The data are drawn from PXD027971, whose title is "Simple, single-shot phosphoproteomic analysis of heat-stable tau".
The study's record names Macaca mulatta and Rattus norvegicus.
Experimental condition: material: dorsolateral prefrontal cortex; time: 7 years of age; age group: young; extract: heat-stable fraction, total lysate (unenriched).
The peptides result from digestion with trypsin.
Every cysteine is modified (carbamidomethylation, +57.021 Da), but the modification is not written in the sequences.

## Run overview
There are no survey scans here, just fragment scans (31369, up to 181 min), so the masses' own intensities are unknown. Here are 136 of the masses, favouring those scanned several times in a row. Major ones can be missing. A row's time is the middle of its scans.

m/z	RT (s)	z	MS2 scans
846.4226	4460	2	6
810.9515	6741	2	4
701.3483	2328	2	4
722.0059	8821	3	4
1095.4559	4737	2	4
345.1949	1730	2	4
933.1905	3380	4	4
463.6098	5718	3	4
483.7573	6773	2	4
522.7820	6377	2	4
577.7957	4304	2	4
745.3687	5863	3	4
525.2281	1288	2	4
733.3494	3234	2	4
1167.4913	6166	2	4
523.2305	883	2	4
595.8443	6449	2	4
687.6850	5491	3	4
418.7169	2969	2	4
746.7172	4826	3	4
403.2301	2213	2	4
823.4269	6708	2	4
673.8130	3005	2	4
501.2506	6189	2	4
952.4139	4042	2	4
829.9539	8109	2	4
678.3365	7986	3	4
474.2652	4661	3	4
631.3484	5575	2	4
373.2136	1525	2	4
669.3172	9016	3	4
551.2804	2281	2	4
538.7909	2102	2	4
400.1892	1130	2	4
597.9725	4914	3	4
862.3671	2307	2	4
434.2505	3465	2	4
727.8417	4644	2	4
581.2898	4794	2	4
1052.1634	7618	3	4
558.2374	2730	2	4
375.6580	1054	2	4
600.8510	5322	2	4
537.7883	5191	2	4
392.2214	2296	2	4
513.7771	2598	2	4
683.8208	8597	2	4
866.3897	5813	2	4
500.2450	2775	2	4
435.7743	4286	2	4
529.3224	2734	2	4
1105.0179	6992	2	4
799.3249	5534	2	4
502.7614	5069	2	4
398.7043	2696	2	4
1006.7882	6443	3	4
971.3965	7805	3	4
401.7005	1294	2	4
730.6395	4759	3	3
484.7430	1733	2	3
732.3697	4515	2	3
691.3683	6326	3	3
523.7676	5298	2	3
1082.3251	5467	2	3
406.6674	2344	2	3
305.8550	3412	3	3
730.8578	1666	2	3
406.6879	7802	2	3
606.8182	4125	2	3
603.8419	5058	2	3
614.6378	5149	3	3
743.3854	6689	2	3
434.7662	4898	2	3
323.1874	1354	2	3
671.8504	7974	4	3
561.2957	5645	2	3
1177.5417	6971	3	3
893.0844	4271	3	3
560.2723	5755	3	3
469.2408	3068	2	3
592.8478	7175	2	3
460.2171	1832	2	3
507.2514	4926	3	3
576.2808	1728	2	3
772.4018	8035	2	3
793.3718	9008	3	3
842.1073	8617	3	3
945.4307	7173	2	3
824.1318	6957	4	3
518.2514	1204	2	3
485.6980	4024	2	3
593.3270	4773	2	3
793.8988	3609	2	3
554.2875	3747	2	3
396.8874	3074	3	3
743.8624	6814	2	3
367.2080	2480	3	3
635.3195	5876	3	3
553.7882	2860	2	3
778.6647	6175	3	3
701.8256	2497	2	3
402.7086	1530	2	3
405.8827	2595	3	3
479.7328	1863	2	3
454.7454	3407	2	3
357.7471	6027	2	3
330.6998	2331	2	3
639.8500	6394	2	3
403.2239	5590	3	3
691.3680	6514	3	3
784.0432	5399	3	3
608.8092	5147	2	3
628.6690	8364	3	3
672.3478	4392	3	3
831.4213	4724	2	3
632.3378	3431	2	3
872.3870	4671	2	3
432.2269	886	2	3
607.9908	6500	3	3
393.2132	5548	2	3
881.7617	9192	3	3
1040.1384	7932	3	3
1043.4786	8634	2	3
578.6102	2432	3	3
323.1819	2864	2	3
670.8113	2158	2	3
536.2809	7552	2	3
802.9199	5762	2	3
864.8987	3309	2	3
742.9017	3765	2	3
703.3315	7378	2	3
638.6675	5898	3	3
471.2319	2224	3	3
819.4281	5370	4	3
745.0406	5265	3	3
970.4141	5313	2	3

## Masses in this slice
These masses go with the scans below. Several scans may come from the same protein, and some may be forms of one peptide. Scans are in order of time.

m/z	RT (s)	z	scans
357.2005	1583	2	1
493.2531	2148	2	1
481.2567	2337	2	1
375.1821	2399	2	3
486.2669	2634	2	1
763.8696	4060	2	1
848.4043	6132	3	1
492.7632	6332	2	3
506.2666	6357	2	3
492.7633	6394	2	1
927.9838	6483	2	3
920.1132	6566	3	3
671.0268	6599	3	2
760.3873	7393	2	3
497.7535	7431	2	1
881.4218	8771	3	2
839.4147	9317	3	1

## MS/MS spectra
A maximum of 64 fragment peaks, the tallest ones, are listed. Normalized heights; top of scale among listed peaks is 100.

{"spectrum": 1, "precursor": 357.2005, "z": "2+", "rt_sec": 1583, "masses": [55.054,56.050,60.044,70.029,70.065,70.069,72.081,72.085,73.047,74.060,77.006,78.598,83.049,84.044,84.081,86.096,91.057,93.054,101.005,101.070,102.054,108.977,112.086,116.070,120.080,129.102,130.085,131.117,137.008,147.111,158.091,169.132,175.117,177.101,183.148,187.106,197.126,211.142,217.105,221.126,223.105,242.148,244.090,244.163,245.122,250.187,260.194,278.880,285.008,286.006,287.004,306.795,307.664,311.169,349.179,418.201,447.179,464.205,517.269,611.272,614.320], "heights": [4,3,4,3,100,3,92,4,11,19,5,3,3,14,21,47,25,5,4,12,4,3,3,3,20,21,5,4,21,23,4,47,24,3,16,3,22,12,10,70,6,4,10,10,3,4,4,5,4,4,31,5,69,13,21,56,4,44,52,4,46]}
Suggested sequence: VPAPSSR, very likely, 85%
Protein: Uncharacterized protein (A0A5F8APB7)
What each peak is: imm S = 60.044 | imm P = 70.065 | imm V = 72.081 | imm R-NH3 = 112.086 | y1-NH3 = 158.091 | a2 = 169.132 | y1 = 175.117 | b2 = 197.126 | y2-NH3 = 245.122 | y6²⁺ = 307.664 | y3 = 349.179 | y5 = 517.269 | y6 = 614.320

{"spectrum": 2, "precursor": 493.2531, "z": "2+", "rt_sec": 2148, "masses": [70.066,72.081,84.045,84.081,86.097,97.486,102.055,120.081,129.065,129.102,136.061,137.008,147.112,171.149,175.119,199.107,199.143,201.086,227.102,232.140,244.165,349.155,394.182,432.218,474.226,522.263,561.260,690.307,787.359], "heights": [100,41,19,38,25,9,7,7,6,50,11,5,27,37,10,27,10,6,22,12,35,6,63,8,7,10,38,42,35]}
Suggested sequence: VVPEEAEGR, near certain, 99%
Protein: Erythrocyte membrane protein band 4.1 like 1 (EPB41L1, F6UAX5)
What each peak is: imm P = 70.066 | imm V = 72.081 | imm E-H2O = 84.045 | imm E = 102.055 | a2 = 171.149 | y1 = 175.119 | PE-CO internal = 199.107 | b2 = 199.143 | EA internal = 201.086 | PE internal = 227.102 | y2 = 232.140 | y7²⁺ = 394.182 | y4 = 432.218 | y5 = 561.260 | y6 = 690.307 | y7 = 787.359

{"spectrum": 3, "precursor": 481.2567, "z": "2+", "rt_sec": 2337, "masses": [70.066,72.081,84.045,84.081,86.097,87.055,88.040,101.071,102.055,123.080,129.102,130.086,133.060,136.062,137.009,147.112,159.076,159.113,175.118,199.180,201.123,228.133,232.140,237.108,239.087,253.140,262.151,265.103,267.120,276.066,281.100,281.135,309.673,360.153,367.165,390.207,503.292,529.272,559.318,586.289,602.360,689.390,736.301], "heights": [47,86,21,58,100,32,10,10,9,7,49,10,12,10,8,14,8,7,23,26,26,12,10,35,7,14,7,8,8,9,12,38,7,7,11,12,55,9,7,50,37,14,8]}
Suggested sequence: ASNSVLQSR, near certain, 99%
Protein: Myocardin related transcription factor B (MRTFB, F7H4J7)
What each peak is: imm V = 72.081 | imm Q-NH3 = 84.045 | imm L/I = 86.097 | imm N = 87.055 | imm Q = 101.071 | b2 = 159.076 | y1 = 175.118 | y2 = 262.151 | b4 = 360.153 | y3 = 390.207 | y4 = 503.292 | y5 = 602.360 | y6 = 689.390

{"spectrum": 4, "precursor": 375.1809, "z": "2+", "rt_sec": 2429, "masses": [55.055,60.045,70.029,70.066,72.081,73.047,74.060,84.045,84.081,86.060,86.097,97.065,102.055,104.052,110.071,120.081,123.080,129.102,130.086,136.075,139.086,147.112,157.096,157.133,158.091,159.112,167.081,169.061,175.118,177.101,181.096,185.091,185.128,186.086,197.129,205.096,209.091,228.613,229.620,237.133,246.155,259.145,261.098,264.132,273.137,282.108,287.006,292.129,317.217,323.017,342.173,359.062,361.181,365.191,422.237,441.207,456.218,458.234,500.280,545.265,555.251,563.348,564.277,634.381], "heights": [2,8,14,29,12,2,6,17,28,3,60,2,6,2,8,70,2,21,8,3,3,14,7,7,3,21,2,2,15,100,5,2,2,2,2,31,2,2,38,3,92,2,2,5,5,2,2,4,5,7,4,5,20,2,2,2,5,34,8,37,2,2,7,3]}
Suggested sequence: GFSPDAR, near certain, 98%
Protein: Parvalbumin (EGK_02999, A0A8J8YLY9)
What each peak is: imm S = 60.045 | imm P = 70.066 | imm F = 120.081 | SP-CO internal = 157.096 | y1-NH3 = 158.091 | SP-H2O internal = 167.081 | y1 = 175.118 | a2 = 177.101 | SP internal = 185.091 | b2 = 205.096 | y4²⁺ = 229.620 | y2 = 246.155 | a3 = 264.132 | y5²⁺ = 273.137 | b3 = 292.129 | y3 = 361.181 | y4-NH3 = 441.207 | y4 = 458.234 | y5 = 545.265

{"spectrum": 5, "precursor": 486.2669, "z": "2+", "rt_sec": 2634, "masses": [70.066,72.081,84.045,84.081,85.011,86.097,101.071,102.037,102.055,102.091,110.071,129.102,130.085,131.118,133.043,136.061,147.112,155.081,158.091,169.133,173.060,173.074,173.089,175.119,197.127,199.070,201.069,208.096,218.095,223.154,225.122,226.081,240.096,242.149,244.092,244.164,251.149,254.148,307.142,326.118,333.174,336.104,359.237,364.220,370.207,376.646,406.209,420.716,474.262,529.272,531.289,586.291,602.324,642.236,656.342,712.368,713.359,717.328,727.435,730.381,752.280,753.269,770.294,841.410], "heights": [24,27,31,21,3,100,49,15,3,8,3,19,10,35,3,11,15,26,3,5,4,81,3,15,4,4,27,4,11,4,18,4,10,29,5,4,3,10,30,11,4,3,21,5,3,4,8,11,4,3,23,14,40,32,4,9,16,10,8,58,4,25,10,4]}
Suggested sequence: LQQAGDALR, near certain, 99%
Protein: CS025 protein (C19orf25, H9FQC3)
What each peak is: imm Q-NH3 = 84.045 | imm L/I = 86.097 | imm Q = 101.071 | y1-NH3 = 158.091 | y1 = 175.119 | b2-NH3 = 225.122 | b2 = 242.149 | AGD internal = 244.092 | y3 = 359.237 | b3 = 370.207 | y8-H2O²⁺ = 420.716 | y4 = 474.262 | y5 = 531.289 | y6 = 602.324 | y7-H2O = 712.368 | y7-NH3 = 713.359 | y7 = 730.381 | y8-NH3 = 841.410

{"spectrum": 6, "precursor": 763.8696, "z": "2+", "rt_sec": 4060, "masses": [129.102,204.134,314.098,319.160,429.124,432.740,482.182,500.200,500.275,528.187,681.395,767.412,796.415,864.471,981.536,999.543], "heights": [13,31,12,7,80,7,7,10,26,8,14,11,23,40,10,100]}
Suggested sequence: [Gln->pyro-Glu]-QSDDVPAGKDIVDGK, very likely, 90%
Protein: Brain enriched myelin associated protein 1 (EGK_02280, G7N4H9)
What each peak is: y1-H2O = 129.102 | y2 = 204.134 | b3 = 314.098 | y3 = 319.160 | b4 = 429.124 | a5 = 500.200 | y10²⁺ = 500.275 | b5 = 528.187 | y10-H2O = 981.536 | y10 = 999.543

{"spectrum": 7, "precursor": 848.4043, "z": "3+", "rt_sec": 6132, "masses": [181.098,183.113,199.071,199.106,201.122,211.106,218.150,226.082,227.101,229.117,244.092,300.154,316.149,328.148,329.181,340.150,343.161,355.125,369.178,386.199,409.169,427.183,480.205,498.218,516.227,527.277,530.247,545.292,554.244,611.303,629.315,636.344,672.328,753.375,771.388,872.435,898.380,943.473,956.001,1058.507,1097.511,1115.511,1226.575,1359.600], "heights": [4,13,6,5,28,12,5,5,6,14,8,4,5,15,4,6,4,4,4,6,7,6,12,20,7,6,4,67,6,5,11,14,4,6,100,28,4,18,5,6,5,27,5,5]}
Suggested sequence: EVESALQTVDLNEGDATPEPTEAK, very likely, 90%
Protein: Brain enriched myelin associated protein 1 (EGK_02280, G7N4H9)
What each peak is: TP-H2O internal = 181.098 | TP internal = 199.106 | a2 = 201.122 | b2-H2O = 211.106 | y2 = 218.150 | NE-H2O internal = 226.082 | PE internal = 227.101 | b2 = 229.117 | NE internal = 244.092 | VES internal = 316.149 | TPE internal = 328.148 | y3-H2O = 329.181 | b3-H2O = 340.150 | DLN internal = 343.161 | y7²⁺ = 386.199 | b4-H2O = 427.183 | b5-H2O = 498.218 | b5 = 516.227 | y5-H2O = 527.277 | y5 = 545.292 | PEPTE internal = 554.244 | b6-H2O = 611.303 | b6 = 629.315 | y7-H2O = 753.375 | y7 = 771.388 | y8 = 872.435 | y9 = 943.473 | y10 = 1058.507 | y11-H2O = 1097.511 | y11 = 1115.511

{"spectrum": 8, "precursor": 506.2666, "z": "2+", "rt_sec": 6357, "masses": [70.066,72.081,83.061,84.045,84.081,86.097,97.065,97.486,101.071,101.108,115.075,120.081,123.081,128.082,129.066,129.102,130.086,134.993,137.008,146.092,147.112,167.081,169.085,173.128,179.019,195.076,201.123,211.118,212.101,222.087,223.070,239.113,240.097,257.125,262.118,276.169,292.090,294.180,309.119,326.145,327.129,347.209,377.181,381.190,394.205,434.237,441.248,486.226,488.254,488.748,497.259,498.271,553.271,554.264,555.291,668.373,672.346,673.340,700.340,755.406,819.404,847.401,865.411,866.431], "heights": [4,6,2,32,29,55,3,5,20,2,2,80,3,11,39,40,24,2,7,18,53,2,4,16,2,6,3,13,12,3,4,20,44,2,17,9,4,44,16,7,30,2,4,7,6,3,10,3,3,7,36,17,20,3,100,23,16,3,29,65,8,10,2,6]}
Suggested sequence: QQSLGGFFK, near certain, 99%
Protein: Brain enriched myelin associated protein 1 (EGK_02280, G7N4H9)
What each peak is: imm Q-NH3 = 84.045 | imm K-NH3 = 84.081 | imm L/I = 86.097 | a1 = 101.071 | imm K = 101.108 | imm F = 120.081 | y1-H2O = 129.102 | y1-NH3 = 130.086 | y1 = 147.112 | SL-CO internal = 173.128 | SL internal = 201.123 | b2-H2O = 239.113 | b2-NH3 = 240.097 | b2 = 257.125 | GGF internal = 262.118 | y2-H2O = 276.169 | y2 = 294.180 | b3-H2O = 326.145 | b3-NH3 = 327.129 | y3 = 441.248 | precursor-H2O²⁺ = 497.259 | y4 = 498.271 | b6-H2O = 553.271 | y5 = 555.291 | y6 = 668.373 | b7-H2O = 700.340 | y7 = 755.406 | b8-H2O = 847.401 | b8 = 865.411 | y8-NH3 = 866.431

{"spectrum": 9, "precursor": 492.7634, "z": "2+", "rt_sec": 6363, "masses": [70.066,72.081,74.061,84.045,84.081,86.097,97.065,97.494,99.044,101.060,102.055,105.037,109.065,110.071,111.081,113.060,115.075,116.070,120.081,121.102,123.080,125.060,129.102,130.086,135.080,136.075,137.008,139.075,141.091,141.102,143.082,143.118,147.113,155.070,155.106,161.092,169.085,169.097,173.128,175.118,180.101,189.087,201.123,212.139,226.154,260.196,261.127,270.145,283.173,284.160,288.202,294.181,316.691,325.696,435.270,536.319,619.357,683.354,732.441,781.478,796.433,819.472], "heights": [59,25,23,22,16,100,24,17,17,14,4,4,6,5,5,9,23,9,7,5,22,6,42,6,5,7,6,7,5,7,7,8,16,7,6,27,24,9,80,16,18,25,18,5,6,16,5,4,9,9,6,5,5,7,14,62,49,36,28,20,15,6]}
Suggested sequence: TSLM[Oxidation]TFLR, near certain, 99%
Protein: Brain enriched myelin associated protein 1 (EGK_02280, G7N4H9)
What each peak is: a1 = 74.061 | imm L/I = 86.097 | imm F = 120.081 | a2 = 161.092 | y1 = 175.118 | b2 = 189.087 | b3-H2O = 284.160 | y2 = 288.202 | y3 = 435.270 | y4 = 536.319 | y5-CH4SO = 619.357 | y5 = 683.354 | y6-CH4SO = 732.441 | y6 = 796.433 | y7-CH4SO = 819.472

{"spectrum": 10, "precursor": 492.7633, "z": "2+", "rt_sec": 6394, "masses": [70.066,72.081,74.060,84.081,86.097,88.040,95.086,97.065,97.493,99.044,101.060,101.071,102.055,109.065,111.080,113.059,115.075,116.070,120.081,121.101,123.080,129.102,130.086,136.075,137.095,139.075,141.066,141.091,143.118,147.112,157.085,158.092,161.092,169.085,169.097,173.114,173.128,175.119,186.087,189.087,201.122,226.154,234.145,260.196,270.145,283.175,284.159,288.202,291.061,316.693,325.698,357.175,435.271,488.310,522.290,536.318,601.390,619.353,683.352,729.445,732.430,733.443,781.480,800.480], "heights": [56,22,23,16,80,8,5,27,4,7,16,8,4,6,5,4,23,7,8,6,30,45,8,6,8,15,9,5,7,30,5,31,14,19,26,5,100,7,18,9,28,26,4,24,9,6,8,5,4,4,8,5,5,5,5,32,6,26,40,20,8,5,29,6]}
Same precursor as scan 9. Shared peaks include that scan's b2, y1, y2, y3, y4 and y5.
Suggested sequence: TSLM[Oxidation]TFLR, near certain, 99%
Protein: Brain enriched myelin associated protein 1 (EGK_02280, G7N4H9)
What each peak is: a1 = 74.060 | imm L/I = 86.097 | imm F = 120.081 | y1-NH3 = 158.092 | a2 = 161.092 | y1 = 175.119 | b2 = 189.087 | b3-H2O = 284.159 | y2 = 288.202 | y3 = 435.271 | y4 = 536.318 | y5-CH4SO = 619.353 | y5 = 683.352

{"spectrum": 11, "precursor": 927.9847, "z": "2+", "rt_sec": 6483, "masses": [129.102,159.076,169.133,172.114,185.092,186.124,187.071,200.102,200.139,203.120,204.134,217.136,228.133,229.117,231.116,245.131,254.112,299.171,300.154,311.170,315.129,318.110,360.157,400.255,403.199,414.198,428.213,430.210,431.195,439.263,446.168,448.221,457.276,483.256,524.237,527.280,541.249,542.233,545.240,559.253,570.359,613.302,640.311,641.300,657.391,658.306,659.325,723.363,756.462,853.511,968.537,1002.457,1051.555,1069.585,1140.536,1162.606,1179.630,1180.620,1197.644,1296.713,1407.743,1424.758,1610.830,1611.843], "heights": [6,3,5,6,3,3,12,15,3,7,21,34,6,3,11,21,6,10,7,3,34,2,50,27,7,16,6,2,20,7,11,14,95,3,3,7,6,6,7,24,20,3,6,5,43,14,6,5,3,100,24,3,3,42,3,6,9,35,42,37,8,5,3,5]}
Suggested sequence: MLDAQVQTDPVSIGPVGK, near certain, 99%
Protein: Brain enriched myelin associated protein 1 (EGK_02280, G7N4H9)
What each peak is: y1-H2O = 129.102 | DA-CO internal = 159.076 | y2-H2O = 186.124 | DA internal = 187.071 | AQ internal = 200.102 | QV-CO internal = 200.139 | y2 = 204.134 | a2 = 217.136 | QV internal = 228.133 | LD internal = 229.117 | b2 = 245.131 | AQV internal = 299.171 | LDA internal = 300.154 | GPVG internal = 311.170 | DAQ internal = 315.129 | b3 = 360.157 | y4 = 400.255 | a4 = 403.199 | DAQV internal = 414.198 | LDAQ internal = 428.213 | b4 = 431.195 | y5 = 457.276 | b5 = 559.253 | y6 = 570.359 | b6-H2O = 640.311 | b6-NH3 = 641.300 | y7 = 657.391 | y8 = 756.462 | y9 = 853.511 | y10 = 968.537 | b9 = 1002.457 | y11 = 1069.585 | y12-H2O = 1179.630 | y12-NH3 = 1180.620 | y12 = 1197.644 | y13 = 1296.713 | y14-NH3 = 1407.743 | y14 = 1424.758 | y16 = 1610.830

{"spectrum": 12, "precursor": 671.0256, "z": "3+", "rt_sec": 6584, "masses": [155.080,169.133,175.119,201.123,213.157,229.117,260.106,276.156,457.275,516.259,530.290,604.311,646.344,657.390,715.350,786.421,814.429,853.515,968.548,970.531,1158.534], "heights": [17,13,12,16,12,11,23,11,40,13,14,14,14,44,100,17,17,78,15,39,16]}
Relative to scan 11, this peptide measures about 156.10 Da heavier. Shared peaks include scan 11's y5, y7, y9 and y10. Shifted by that mass: scan 11's b3 to 516.259 (b4 here), b5 to 715.350 (b6 here), b9 to 1158.534 (b10 here).
Suggested sequence: RMLDAQVQTDPVSIGPVGK, very likely, 90%
Protein: Brain enriched myelin associated protein 1 (EGK_02280, G7N4H9)
What each peak is: GP internal = 155.080 | b3²⁺ = 201.123 | LD internal = 229.117 | y5 = 457.275 | b4 = 516.259 | y7 = 657.390 | b6 = 715.350 | b7 = 814.429 | y9 = 853.515 | y10 = 968.548 | b10 = 1158.534

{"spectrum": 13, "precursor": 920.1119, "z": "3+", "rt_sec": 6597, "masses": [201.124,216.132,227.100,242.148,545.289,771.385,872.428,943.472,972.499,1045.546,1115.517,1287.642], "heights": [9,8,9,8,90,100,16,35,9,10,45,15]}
Against scan 7, the neutral mass is about 215.12 Da heavier. The peaks in common include that scan's y5, y7, y8, y9 and y11.
Suggested sequence: SKEVESALQTVDLNEGDATPEPTEAK, very likely, 90%
Protein: Brain enriched myelin associated protein 1 (EGK_02280, G7N4H9)
What each peak is: y2-NH3 = 201.124 | b2 = 216.132 | PE internal = 227.100 | LQ internal = 242.148 | y5 = 545.289 | y7 = 771.385 | y8 = 872.428 | y9 = 943.472 | b9 = 972.499 | y11 = 1115.517 | b12 = 1287.642

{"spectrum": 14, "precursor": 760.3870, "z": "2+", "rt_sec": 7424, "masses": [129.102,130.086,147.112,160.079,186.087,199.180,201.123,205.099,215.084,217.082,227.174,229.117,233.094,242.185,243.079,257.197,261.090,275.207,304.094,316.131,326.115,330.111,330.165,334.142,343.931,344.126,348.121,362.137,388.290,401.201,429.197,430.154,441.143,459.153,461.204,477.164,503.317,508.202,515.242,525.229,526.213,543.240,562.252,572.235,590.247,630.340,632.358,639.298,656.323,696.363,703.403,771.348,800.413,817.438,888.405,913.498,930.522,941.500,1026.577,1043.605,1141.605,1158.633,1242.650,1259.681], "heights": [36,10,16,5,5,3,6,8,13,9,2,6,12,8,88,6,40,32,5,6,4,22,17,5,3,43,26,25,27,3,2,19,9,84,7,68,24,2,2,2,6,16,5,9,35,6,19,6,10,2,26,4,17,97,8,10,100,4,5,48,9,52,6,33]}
Suggested sequence: [Acetyl]-SMTDLLNAEDIKK, near certain, 99%
Protein: Parvalbumin (EGK_02999, A0A8J8YLY9)
What each peak is: y1-H2O = 129.102 | y1-NH3 = 130.086 | y1 = 147.112 | NA internal = 186.087 | LL-CO internal = 199.180 | DL-CO internal = 201.123 | TD internal = 217.082 | LL internal = 227.174 | DL internal = 229.117 | a2 = 233.094 | IK internal = 242.185 | b2-H2O = 243.079 | y2-H2O = 257.197 | b2 = 261.090 | y2 = 275.207 | MTD-H2O internal = 330.111 | TDL internal = 330.165 | a3 = 334.142 | b3-H2O = 344.126 | MTD internal = 348.121 | b3 = 362.137 | y3 = 388.290 | AEDI internal = 429.197 | NAED internal = 430.154 | b4-H2O = 459.153 | MTDL internal = 461.204 | b4 = 477.164 | y4 = 503.317 | a5 = 562.252 | b5-H2O = 572.235 | b5 = 590.247 | y11²⁺ = 630.340 | y5 = 632.358 | y6 = 703.403 | y7-NH3 = 800.413 | y7 = 817.438 | b8 = 888.405 | y8-NH3 = 913.498 | y8 = 930.522 | y9-NH3 = 1026.577 | y9 = 1043.605 | y10-NH3 = 1141.605 | y10 = 1158.633 | y11-NH3 = 1242.650 | y11 = 1259.681

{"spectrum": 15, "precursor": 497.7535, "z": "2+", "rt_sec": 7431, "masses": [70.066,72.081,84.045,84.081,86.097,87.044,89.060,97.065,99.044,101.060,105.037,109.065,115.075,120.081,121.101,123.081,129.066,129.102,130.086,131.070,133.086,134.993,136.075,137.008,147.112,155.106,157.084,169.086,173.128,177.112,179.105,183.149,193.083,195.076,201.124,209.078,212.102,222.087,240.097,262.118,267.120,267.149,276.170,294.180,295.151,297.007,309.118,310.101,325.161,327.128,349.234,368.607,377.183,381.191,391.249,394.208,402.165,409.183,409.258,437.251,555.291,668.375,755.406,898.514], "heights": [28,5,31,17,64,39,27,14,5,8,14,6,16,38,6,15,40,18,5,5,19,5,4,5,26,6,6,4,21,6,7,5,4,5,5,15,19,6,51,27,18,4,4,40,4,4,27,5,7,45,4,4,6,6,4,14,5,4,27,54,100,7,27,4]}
Relative to scan 8, this peptide measures about 17.03 Da lighter. The peaks in common include that scan's y1, y2, y5, y6 and y7. Shifted by that mass: scan 8's b2 to 240.097.
Suggested sequence: [Gln->pyro-Glu]-QQSLGGFFK, near certain, 99%
Protein: Brain enriched myelin associated protein 1 (EGK_02280, G7N4H9)
What each peak is: a1 = 84.045 | imm K-NH3 = 84.081 | imm L/I = 86.097 | imm F = 120.081 | y1-H2O = 129.102 | y1-NH3 = 130.086 | y1 = 147.112 | SL-CO internal = 173.128 | SL internal = 201.124 | a2 = 212.102 | b2-H2O = 222.087 | b2 = 240.097 | GGF internal = 262.118 | y2-H2O = 276.170 | y2 = 294.180 | b3-H2O = 309.118 | b3-NH3 = 310.101 | b3 = 327.128 | GGFF internal = 409.183 | y5 = 555.291 | y6 = 668.375 | y7 = 755.406

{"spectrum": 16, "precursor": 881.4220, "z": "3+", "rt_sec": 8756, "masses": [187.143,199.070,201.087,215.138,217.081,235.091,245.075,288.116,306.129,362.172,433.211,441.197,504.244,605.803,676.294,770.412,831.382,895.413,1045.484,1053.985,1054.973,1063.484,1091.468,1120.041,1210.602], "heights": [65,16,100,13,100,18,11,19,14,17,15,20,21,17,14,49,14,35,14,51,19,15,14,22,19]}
Suggested sequence: TLM[Oxidation]AAGDKDGDGKIGVDEFSTLVAES, very likely, 90%
Protein: Parvalbumin (EGK_02999, A0A8J8YLY9)
What each peak is: a2 = 187.143 | AE internal = 201.087 | b2 = 215.138 | y2-H2O = 217.081 | y2 = 235.091 | DE internal = 245.075 | y3-H2O = 288.116 | y3 = 306.129 | b3 = 362.172 | b4 = 433.211 | b5 = 504.244 | b7 = 676.294 | b18²⁺ = 895.413 | b21-H2O²⁺ = 1053.985 | b11 = 1091.468

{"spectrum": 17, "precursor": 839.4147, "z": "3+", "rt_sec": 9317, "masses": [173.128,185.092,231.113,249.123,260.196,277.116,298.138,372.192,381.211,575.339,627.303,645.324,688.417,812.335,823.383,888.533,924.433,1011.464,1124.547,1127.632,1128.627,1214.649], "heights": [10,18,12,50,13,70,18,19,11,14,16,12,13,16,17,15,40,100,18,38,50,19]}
Suggested sequence: EFIATTPSITTETISTTMEN[Deamidated]SLK, likely, 80%
Protein: Erythrocyte membrane protein band 4.1 like 1 (EPB41L1, F6UAX5), if the peptide is right
What each peak is: PS internal = 185.092 | a2 = 249.123 | y2 = 260.196 | b2 = 277.116 | b3-H2O = 372.192 | b6-H2O = 645.324 | y7 = 823.383 | y8 = 924.433 | y9 = 1011.464 | y10 = 1124.547

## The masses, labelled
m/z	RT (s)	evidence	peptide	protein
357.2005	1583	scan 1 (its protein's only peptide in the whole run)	VPAPSSR	Uncharacterized protein (A0A5F8APB7) (rests on one peptide)
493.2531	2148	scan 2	VVPEEAEGR	EPB41L1
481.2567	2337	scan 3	ASNSVLQSR	MRTFB
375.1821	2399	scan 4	GFSPDAR	Parvalbumin (A0A8J8YLY9)
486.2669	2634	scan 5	LQQAGDALR	C19orf25
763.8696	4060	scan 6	[Gln->pyro-Glu]-QSDDVPAGKDIVDGK	Brain enriched myelin associated protein 1 (G7N4H9)
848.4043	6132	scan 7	EVESALQTVDLNEGDATPEPTEAK	Brain enriched myelin associated protein 1 (G7N4H9)
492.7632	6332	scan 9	TSLM[Oxidation]TFLR	Brain enriched myelin associated protein 1 (G7N4H9)
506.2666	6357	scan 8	QQSLGGFFK	Brain enriched myelin associated protein 1 (G7N4H9)
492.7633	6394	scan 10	TSLM[Oxidation]TFLR	Brain enriched myelin associated protein 1 (G7N4H9)
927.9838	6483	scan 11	MLDAQVQTDPVSIGPVGK	Brain enriched myelin associated protein 1 (G7N4H9)
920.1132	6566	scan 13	SKEVESALQTVDLNEGDATPEPTEAK	Brain enriched myelin associated protein 1 (G7N4H9)
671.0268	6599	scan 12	RMLDAQVQTDPVSIGPVGK	Brain enriched myelin associated protein 1 (G7N4H9)
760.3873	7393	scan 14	[Acetyl]-SMTDLLNAEDIKK	Parvalbumin (A0A8J8YLY9)
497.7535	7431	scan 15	[Gln->pyro-Glu]-QQSLGGFFK	Brain enriched myelin associated protein 1 (G7N4H9)
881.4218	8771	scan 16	TLM[Oxidation]AAGDKDGDGKIGVDEFSTLVAES	Parvalbumin (A0A8J8YLY9)
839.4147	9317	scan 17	EFIATTPSITTETISTTMEN[Deamidated]SLK (uncertain)	EPB41L1, if the peptide is right

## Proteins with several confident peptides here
- Scans 4, 14 and 16: 3 peptides of Parvalbumin (EGK_02999, A0A8J8YLY9). These scans cover residues 2-14, 70-76 and 85-110 of its 110 residues.
- Scans 6, 7, 8, 9, 10, 11, 12, 13 and 15: 7 peptides of Brain enriched myelin associated protein 1 (EGK_02280, G7N4H9). These scans cover residues 233-247, 437-462, 472-479, 559-567 and 573-591 of its 614 residues.